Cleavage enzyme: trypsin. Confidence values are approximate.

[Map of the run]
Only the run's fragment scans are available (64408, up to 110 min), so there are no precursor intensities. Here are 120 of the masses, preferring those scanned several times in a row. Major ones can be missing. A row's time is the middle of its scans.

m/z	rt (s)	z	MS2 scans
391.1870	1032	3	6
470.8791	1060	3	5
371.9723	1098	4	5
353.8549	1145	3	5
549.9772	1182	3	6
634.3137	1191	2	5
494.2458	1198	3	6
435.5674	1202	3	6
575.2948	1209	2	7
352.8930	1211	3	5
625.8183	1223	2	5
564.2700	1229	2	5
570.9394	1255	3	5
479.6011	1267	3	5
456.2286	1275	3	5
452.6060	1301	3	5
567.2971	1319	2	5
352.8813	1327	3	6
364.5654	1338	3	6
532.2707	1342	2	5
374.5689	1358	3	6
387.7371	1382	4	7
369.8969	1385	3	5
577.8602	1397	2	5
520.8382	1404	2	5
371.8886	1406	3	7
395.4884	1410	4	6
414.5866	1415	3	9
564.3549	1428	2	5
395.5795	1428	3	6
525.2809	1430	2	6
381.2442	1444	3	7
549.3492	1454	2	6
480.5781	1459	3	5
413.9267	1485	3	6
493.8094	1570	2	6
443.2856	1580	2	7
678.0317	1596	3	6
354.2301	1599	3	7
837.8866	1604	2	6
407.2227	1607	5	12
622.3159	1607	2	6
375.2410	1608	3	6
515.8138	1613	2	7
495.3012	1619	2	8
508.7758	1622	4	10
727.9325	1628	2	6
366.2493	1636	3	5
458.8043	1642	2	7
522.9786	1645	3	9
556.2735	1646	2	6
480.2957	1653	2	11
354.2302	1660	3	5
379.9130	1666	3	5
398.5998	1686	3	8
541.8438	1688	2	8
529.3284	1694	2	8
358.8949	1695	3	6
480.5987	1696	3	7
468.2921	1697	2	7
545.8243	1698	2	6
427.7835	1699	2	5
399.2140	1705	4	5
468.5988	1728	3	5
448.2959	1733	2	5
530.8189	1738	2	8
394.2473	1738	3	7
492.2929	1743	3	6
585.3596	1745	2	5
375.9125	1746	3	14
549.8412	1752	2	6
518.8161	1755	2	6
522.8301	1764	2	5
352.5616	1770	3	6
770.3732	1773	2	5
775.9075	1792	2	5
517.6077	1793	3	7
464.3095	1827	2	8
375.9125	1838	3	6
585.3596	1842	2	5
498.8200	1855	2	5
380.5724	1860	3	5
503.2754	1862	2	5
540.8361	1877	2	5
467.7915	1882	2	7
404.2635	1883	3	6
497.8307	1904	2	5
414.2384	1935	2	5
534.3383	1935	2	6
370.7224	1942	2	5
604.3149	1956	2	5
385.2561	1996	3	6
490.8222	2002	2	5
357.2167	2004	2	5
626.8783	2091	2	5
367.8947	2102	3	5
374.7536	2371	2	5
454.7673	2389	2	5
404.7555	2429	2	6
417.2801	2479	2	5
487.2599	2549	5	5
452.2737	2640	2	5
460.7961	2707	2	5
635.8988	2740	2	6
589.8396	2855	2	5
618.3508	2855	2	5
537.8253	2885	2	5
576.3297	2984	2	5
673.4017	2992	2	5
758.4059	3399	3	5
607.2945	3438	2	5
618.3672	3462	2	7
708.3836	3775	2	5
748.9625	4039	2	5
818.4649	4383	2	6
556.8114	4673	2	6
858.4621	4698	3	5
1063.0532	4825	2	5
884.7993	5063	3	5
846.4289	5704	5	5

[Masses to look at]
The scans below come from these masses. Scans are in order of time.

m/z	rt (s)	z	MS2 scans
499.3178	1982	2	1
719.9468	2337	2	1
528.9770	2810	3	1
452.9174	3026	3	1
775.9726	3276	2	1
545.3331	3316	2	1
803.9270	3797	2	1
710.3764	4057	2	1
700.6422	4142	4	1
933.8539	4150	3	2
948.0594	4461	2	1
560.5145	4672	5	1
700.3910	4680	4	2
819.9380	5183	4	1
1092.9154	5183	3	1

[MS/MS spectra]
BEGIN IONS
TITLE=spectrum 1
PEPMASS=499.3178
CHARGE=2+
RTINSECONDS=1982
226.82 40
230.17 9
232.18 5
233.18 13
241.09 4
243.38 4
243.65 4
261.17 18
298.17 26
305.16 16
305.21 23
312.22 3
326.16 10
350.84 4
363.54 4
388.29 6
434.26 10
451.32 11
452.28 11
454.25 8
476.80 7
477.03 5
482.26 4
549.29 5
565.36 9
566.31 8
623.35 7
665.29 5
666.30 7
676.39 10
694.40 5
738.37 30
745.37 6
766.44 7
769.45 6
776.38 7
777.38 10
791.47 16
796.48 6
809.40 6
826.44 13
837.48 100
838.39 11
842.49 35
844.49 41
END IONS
Proposed peptide: none found

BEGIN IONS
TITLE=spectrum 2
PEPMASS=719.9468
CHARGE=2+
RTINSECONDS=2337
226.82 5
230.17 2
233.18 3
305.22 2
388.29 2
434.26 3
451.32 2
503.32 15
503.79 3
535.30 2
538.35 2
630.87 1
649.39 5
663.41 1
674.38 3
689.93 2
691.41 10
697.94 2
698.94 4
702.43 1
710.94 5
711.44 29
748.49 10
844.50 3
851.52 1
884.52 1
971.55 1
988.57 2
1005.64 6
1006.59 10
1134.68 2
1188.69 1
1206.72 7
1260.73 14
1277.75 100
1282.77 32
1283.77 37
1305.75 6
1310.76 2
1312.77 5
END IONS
Proposed peptide: [+304.2071]-ETRPLSK[+304.2071] 0.98
Fragment annotation: y1 at 451.32; y2 at 538.35; y4 at 748.49; y6 at 1005.64; y6²⁺ at 503.32; b1 at 434.26; b2 at 535.30; b3 at 691.41; b6 at 988.57; b3-NH3 at 674.38; b5-NH3 at 884.52; b6-NH3 at 971.55; a3 at 663.41; precursor-H2O²⁺ at 710.94; precursor-NH3²⁺ at 711.44; cleaved tag at 305.22

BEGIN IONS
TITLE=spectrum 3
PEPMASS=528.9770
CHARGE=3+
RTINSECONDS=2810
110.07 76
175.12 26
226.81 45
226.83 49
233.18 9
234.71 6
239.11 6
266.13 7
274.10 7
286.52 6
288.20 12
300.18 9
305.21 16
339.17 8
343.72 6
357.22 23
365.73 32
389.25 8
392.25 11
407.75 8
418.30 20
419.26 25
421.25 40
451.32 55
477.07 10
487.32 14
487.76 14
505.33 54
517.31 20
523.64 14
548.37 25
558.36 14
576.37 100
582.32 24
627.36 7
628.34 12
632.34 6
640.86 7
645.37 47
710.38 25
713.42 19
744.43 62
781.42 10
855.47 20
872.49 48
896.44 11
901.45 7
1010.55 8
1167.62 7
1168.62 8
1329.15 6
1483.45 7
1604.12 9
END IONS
Proposed peptide: [+304.2071]-LSAHQVQQTLR 0.99
Fragment annotation: y1 at 175.12; y2 at 288.20; y3 at 389.25; y4 at 517.31; y5 at 645.37; y6 at 744.43; y7 at 872.49; y10 at 1167.62; b1 at 418.30; b2 at 505.33; b3 at 576.37; b4 at 713.42; b4²⁺ at 357.22; b5²⁺ at 421.25; y5-H2O at 627.36; y5-NH3 at 628.34; y7-NH3 at 855.47; b2-H2O at 487.32; b3-H2O at 558.36; a3 at 548.37; internal HQ at 266.13; Imm-H at 110.07; cleaved tag at 305.21; y10 isotope at 1168.62

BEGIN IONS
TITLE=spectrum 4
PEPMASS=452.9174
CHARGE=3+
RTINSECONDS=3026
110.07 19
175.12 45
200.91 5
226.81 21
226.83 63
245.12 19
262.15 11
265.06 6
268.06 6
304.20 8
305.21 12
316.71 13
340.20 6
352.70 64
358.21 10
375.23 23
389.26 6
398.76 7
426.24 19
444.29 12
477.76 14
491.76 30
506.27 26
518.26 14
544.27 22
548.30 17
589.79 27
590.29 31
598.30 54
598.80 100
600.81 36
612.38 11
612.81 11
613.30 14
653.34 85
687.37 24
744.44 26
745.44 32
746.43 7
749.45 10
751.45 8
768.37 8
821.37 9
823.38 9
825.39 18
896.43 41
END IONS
Proposed peptide: [+304.2071]-RAGDFMLSR 0.99
Fragment annotation: y1 at 175.12; y2 at 262.15; y3 at 375.23; y4 at 506.27; y5 at 653.34; y6 at 768.37; y7 at 825.39; y8 at 896.43; b4²⁺ at 352.70; b5²⁺ at 426.24; b6²⁺ at 491.76; b7²⁺ at 548.30; y2-NH3 at 245.12; y3-NH3 at 358.21; b4-NH3 at 687.37; cleaved tag at 305.21

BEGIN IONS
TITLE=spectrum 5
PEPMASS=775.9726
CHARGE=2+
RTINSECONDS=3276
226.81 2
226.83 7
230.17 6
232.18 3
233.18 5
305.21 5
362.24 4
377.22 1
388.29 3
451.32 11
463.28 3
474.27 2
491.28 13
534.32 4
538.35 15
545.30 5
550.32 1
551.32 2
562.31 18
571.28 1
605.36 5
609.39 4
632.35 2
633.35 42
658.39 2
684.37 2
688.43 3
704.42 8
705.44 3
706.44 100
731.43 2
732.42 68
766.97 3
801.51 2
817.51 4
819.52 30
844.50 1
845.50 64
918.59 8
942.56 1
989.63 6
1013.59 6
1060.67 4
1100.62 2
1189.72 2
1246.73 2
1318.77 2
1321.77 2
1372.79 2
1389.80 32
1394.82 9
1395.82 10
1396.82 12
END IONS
Proposed peptide: [+304.2071]-GEAAVLPASK[+304.2071] 0.99
Fragment annotation: y1 at 451.32; y2 at 538.35; y3 at 609.39; y4 at 706.44; y5 at 819.52; y6 at 918.59; y7 at 989.63; y8 at 1060.67; y9 at 1189.72; b1 at 362.24; b2 at 491.28; b3 at 562.31; b4 at 633.35; b5 at 732.42; b6 at 845.50; b7 at 942.56; b8 at 1013.59; b9 at 1100.62; y4-H2O at 688.43; y5-H2O at 801.51; a2 at 463.28; a3 at 534.32; a4 at 605.36; a5 at 704.42; a6 at 817.51; precursor-H2O²⁺ at 766.97; cleaved tag at 305.21

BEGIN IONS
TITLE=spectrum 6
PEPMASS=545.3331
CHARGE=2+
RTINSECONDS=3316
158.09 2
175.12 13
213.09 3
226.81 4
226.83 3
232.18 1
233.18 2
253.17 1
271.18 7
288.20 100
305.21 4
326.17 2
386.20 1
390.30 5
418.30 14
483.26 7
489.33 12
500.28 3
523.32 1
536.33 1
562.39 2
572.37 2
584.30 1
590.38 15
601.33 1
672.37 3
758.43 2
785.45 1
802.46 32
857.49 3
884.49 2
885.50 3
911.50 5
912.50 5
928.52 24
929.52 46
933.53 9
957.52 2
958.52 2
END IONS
Proposed peptide: [+304.2071]-LATPDLR 0.95
Fragment annotation: y1 at 175.12; y2 at 288.20; y4 at 500.28; y5 at 601.33; y6 at 672.37; b1 at 418.30; b2 at 489.33; b3 at 590.38; b5 at 802.46; y1-NH3 at 158.09; y2-NH3 at 271.18; y3-NH3 at 386.20; y4-NH3 at 483.26; y5-NH3 at 584.30; b3-H2O at 572.37; a1 at 390.30; a3 at 562.39; precursor-H2O²⁺ at 536.33; internal PD at 213.09; internal PDL at 326.17; cleaved tag at 305.21

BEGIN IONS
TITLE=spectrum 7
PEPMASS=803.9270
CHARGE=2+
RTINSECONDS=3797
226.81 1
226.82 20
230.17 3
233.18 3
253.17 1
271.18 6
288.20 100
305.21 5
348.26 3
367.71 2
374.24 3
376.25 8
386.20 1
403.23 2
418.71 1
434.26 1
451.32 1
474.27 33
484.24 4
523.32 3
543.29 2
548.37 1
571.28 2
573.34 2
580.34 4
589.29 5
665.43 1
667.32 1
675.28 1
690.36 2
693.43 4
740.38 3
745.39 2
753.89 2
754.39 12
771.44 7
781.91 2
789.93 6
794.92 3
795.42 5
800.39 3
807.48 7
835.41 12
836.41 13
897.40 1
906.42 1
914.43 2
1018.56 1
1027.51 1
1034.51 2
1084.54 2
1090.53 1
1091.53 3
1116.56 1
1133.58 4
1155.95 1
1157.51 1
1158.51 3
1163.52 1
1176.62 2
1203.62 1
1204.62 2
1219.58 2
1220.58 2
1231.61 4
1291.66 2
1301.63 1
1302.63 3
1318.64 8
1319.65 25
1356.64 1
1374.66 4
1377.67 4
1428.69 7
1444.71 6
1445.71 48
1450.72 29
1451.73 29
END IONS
Proposed peptide: [+304.2071]-AFGLNPNN[+0.9840]GELR 0.99
Fragment annotation: y2 at 288.20; y4 at 474.27; y5 at 589.29; y7 at 800.39; y8 at 914.43; y9 at 1027.51; y10 at 1084.54; y11 at 1231.61; b1 at 376.25; b2 at 523.32; b3 at 580.34; b4 at 693.43; b7 at 1018.56; b8 at 1133.58; b10 at 1319.65; y2-NH3 at 271.18; y5-H2O at 571.28; y8-NH3 at 897.40; b8-NH3 at 1116.56; b10-H2O at 1301.63; b10-NH3 at 1302.63; a1 at 348.26; a4 at 665.43; a10 at 1291.66; precursor-H2O²⁺ at 794.92; precursor-NH3²⁺ at 795.42; cleaved tag at 305.21

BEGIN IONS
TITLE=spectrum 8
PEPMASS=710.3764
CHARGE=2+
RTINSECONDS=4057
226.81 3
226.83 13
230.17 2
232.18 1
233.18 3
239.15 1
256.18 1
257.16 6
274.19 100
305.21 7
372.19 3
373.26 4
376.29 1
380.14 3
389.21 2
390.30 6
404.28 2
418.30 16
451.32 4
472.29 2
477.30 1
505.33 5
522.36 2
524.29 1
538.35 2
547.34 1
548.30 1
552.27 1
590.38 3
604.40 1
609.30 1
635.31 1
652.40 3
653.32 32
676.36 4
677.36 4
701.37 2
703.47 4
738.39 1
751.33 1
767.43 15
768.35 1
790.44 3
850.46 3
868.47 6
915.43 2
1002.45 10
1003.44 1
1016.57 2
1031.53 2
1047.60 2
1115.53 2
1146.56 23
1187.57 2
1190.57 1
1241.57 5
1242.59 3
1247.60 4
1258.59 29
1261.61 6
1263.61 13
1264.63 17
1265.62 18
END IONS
Proposed peptide: [+304.2071]-ISFDTYDVR 0.99
Fragment annotation: y2 at 274.19; y3 at 389.21; y4 at 552.27; y5 at 653.32; y6 at 768.35; y7 at 915.43; y8 at 1002.45; b1 at 418.30; b2 at 505.33; b3 at 652.40; b4 at 767.43; b5 at 868.47; b6 at 1031.53; b7 at 1146.56; y2-H2O at 256.18; y2-NH3 at 257.16; y3-NH3 at 372.19; y5-H2O at 635.31; y6-NH3 at 751.33; b5-H2O at 850.46; a1 at 390.30; precursor-H2O²⁺ at 701.37; internal DTY at 380.14; cleaved tag at 305.21

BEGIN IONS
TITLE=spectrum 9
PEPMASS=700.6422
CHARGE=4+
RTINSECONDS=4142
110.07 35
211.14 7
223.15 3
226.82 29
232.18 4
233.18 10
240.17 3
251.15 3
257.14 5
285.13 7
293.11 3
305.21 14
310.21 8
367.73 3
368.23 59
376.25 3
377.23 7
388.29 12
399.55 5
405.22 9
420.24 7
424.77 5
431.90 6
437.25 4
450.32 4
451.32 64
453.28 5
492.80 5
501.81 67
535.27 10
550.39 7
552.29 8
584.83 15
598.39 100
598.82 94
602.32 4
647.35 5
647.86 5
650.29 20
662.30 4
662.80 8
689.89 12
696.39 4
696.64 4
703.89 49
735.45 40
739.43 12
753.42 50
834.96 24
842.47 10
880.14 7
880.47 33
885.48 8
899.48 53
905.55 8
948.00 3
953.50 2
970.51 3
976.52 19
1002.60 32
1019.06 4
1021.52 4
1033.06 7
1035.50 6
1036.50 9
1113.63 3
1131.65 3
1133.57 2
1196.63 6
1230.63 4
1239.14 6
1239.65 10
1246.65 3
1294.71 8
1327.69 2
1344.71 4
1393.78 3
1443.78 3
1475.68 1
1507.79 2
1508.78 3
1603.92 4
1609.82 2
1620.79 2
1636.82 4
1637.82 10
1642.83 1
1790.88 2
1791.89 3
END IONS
Proposed peptide: [+304.2071]-DDDNK[+304.2071]PLVYEPGLHFK[+304.2071] 0.99
Fragment annotation: y1 at 451.32; y2 at 598.39; y3 at 735.45; y3²⁺ at 368.23; y4²⁺ at 424.77; y5 at 905.55; y5²⁺ at 453.28; y6 at 1002.60; y6²⁺ at 501.81; y7 at 1131.65; y8 at 1294.71; y8²⁺ at 647.86; y9 at 1393.78; y11 at 1603.92; b1 at 420.24; b2 at 535.27; b3 at 650.29; b5 at 1196.63; b5²⁺ at 598.82; b6²⁺ at 647.35; b7²⁺ at 703.89; b8²⁺ at 753.42; b9²⁺ at 834.96; b10²⁺ at 899.48; b11²⁺ at 948.00; b12²⁺ at 976.52; b13²⁺ at 1033.06; y7-H2O at 1113.63; precursor-NH3⁴⁺ at 696.39; internal PL at 211.14; internal LH-CO at 223.15; internal LH at 251.15; internal HF-CO at 257.14; internal HF at 285.13; internal YE at 293.11; internal PLV at 310.21; internal PGLH at 405.22; internal PGLHF at 552.29; internal PLVYE at 602.32; Imm-H at 110.07; cleaved tag at 305.21; precursor-NH3⁴⁺ isotope at 696.64

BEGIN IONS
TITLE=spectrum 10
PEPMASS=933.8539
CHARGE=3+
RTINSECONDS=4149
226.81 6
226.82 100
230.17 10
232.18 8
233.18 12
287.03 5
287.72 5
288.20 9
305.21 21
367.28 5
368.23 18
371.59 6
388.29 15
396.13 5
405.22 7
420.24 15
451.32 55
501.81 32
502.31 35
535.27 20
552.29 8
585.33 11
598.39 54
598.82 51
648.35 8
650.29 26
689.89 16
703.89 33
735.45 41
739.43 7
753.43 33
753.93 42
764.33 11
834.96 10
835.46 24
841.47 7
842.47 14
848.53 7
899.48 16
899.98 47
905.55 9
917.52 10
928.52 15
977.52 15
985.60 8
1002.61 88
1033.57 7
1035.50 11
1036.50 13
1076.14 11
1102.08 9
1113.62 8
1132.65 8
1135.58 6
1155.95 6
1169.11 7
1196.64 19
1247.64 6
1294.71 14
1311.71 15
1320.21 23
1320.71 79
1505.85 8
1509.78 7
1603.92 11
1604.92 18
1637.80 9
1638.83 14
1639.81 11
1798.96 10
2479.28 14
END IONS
The same neutral mass as scan 9, in a different charge state and at about the same time. Shared peaks include that scan's y2, y3, y3²⁺, y5, y6, y6²⁺, y8 and y11.
Proposed peptide: [+304.2071]-DDDNK[+304.2071]PLVYEPGLHFK[+304.2071] 0.99
Fragment annotation: y1 at 451.32; y2 at 598.39; y3 at 735.45; y3²⁺ at 368.23; y4 at 848.53; y5 at 905.55; y6 at 1002.61; y6²⁺ at 501.81; y8 at 1294.71; y11 at 1603.92; b1 at 420.24; b2 at 535.27; b3 at 650.29; b4 at 764.33; b5 at 1196.64; b5²⁺ at 598.82; b7²⁺ at 703.89; b8 at 1505.85; b8²⁺ at 753.43; b9²⁺ at 834.96; b10²⁺ at 899.48; internal PGLH at 405.22; internal PGLHF at 552.29; cleaved tag at 305.21; y6²⁺ isotope at 502.31; b8²⁺ isotope at 753.93; y11 isotope at 1604.92

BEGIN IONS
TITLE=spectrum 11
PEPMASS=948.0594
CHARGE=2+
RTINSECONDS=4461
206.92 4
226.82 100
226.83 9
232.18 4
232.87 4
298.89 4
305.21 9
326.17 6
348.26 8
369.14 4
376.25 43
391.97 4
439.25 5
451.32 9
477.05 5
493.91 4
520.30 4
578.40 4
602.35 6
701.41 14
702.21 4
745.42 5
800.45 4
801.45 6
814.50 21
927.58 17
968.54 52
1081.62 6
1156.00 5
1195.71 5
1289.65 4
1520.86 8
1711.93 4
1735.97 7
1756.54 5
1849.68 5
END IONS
Proposed peptide: [+304.2071]-APEVLIPAGEYK[+304.2071] 0.99
Fragment annotation: y1 at 451.32; y4 at 800.45; y6 at 968.54; y7 at 1081.62; b1 at 376.25; b3 at 602.35; b4 at 701.41; b5 at 814.50; b6 at 927.58; a1 at 348.26; internal PEV at 326.17; internal PEVL at 439.25; cleaved tag at 305.21

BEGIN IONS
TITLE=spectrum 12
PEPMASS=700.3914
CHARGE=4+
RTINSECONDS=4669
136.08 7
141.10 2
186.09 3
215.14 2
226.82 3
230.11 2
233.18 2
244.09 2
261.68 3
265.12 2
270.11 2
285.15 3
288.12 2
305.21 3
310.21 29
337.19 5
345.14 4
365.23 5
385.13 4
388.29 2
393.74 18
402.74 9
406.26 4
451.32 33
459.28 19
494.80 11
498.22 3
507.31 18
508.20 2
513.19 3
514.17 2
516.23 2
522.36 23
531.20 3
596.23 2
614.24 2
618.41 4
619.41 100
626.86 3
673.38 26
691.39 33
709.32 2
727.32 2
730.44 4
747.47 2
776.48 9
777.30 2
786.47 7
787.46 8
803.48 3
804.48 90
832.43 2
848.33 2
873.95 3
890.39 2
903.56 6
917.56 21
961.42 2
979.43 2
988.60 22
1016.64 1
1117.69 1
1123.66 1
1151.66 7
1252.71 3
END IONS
Proposed peptide: [+304.2071]-TTPSIIAYTQDGETLVGQPAK[+304.2071] 0.90; alternatively [+304.2071]-TTPSIIAYTQDGETLGVQPAK[+304.2071] 0.10
The order of two neighbouring residues is in doubt.
Fragment annotation (top candidate): y1 at 451.32; y2 at 522.36; y2²⁺ at 261.68; y3 at 619.41; y3²⁺ at 310.21; y4 at 747.47; y6 at 903.56; y7 at 1016.64; y8 at 1117.69; b1 at 406.26; b2 at 507.31; b4 at 691.39; b5 at 804.48; b6 at 917.56; b7 at 988.60; b8 at 1151.66; b9 at 1252.71; y4-NH3 at 730.44; y5-NH3 at 787.46; b4-H2O at 673.38; b5-H2O at 786.47; a5 at 776.48; a8 at 1123.66; internal GQ at 186.09; internal TL at 215.14; internal TQ at 230.11; internal QD at 244.09; internal YT at 265.12; internal GET-H2O at 270.11; internal VGQ at 285.15; internal GET at 288.12; internal TQD at 345.14; internal YTQD at 508.20; Imm-Y at 136.08; cleaved tag at 305.21

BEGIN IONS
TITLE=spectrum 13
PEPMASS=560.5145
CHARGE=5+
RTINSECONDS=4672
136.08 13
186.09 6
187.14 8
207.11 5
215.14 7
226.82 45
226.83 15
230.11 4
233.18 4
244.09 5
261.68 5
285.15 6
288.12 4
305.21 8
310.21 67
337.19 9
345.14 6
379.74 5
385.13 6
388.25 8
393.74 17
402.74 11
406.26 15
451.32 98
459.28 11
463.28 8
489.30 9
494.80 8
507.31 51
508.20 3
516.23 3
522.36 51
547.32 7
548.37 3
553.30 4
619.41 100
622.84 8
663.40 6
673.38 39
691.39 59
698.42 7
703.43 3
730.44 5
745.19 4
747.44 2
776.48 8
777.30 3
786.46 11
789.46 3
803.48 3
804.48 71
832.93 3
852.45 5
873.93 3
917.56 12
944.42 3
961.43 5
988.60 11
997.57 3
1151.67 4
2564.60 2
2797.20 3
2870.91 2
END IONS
Same neutral mass as scan 12, at another charge and at about the same time. The peaks in common include that scan's b6, b7, b8, y1, y2, y2²⁺, y3 and y3²⁺.
Proposed peptide: [+304.2071]-TTPSIIAYTQDGETLVGQPAK[+304.2071] 0.99
Fragment annotation: y1 at 451.32; y2 at 522.36; y2²⁺ at 261.68; y3 at 619.41; y3²⁺ at 310.21; y5²⁺ at 402.74; b1 at 406.26; b2 at 507.31; b4 at 691.39; b5 at 804.48; b6 at 917.56; b7 at 988.60; b8 at 1151.67; y4-NH3 at 730.44; b2-H2O at 489.30; b4-H2O at 673.38; b5-H2O at 786.46; a4 at 663.40; a5 at 776.48; internal GQ at 186.09; internal TL-CO at 187.14; internal TL at 215.14; internal TQ at 230.11; internal QD at 244.09; internal VGQ at 285.15; internal GET at 288.12; internal TQD at 345.14; internal YTQD at 508.20; Imm-Y at 136.08; cleaved tag at 305.21

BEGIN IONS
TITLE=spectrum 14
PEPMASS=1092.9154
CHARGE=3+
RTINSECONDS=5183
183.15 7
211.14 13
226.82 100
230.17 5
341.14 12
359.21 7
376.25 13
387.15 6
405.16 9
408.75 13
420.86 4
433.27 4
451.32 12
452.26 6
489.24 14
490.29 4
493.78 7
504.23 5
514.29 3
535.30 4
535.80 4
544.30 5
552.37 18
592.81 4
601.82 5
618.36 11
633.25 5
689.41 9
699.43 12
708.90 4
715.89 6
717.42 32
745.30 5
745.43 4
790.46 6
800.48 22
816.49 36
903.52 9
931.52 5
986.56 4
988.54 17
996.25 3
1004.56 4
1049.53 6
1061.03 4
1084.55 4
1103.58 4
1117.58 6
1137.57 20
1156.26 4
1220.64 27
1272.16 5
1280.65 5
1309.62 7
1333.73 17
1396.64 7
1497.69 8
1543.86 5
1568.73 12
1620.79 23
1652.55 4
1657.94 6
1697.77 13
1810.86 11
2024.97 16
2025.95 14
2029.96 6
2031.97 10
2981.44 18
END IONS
Proposed peptide: [+304.2071]-QGQVVSTTDLPLLPDQYEGMTFTK[+304.2071] 0.99
Fragment annotation: y1 at 451.32; y2 at 552.37; y3 at 699.43; y4 at 800.48; y5 at 931.52; y6 at 988.54; y7 at 1117.58; y8 at 1280.65; y11 at 1620.79; b1 at 433.27; b2 at 490.29; b3 at 618.36; b4 at 717.42; b5 at 816.49; b6 at 903.52; b7 at 1004.56; b9 at 1220.64; b10 at 1333.73; b12 at 1543.86; y20-NH3²⁺ at 1272.16; b7-H2O at 986.56; internal PDQ at 341.14; internal STTD at 405.16; internal PDQYE at 633.25

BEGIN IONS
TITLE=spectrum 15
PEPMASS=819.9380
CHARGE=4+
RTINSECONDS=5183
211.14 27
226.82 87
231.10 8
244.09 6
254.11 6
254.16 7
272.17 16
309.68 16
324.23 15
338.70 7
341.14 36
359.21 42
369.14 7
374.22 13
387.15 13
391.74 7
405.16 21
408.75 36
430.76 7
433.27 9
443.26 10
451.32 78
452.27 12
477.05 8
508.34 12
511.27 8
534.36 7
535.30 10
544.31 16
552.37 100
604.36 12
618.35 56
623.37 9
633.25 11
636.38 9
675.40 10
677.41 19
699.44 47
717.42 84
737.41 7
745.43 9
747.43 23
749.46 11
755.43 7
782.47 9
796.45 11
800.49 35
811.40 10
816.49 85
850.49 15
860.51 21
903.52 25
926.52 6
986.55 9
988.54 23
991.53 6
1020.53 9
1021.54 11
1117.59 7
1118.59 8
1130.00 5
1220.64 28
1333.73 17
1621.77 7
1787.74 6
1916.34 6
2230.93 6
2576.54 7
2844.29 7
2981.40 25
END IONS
The same neutral mass as scan 14, in a different charge state and at about the same time. The peaks in common include scan 14's b9, b10, y1, y2, y3, y4, y6 and y7.
Proposed peptide: [+304.2071]-QGQVVSTTDLPLLPDQYEGMTFTK[+304.2071] 0.99
Fragment annotation: y1 at 451.32; y2 at 552.37; y3 at 699.44; y4 at 800.49; y6 at 988.54; y7 at 1117.59; b1 at 433.27; b3 at 618.35; b4 at 717.42; b5 at 816.49; b6 at 903.52; b9 at 1220.64; b10 at 1333.73; y2-H2O at 534.36; y4-H2O at 782.47; y4-H2O²⁺ at 391.74; y15-NH3²⁺ at 1020.53; b7-H2O at 986.55; internal LP at 211.14; internal DQ at 244.09; internal LPL at 324.23; internal PDQ at 341.14; internal STTD at 405.16; internal PDQYE at 633.25; y7 isotope at 1118.59

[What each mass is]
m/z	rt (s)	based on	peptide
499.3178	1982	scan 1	unknown
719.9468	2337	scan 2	[+304.2071]-ETRPLSK[+304.2071]
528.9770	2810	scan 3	[+304.2071]-LSAHQVQQTLR
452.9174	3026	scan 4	[+304.2071]-RAGDFMLSR
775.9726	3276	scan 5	[+304.2071]-GEAAVLPASK[+304.2071]
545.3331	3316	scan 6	[+304.2071]-LATPDLR
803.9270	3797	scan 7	[+304.2071]-AFGLNPNN[+0.9840]GELR
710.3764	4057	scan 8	[+304.2071]-ISFDTYDVR
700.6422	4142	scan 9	[+304.2071]-DDDNK[+304.2071]PLVYEPGLHFK[+304.2071]
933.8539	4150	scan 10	[+304.2071]-DDDNK[+304.2071]PLVYEPGLHFK[+304.2071]
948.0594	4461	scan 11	[+304.2071]-APEVLIPAGEYK[+304.2071]
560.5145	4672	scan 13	[+304.2071]-TTPSIIAYTQDGETLVGQPAK[+304.2071]
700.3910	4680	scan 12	[+304.2071]-TTPSIIAYTQDGETLVGQPAK[+304.2071]
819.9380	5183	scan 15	[+304.2071]-QGQVVSTTDLPLLPDQYEGMTFTK[+304.2071]
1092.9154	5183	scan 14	[+304.2071]-QGQVVSTTDLPLLPDQYEGMTFTK[+304.2071]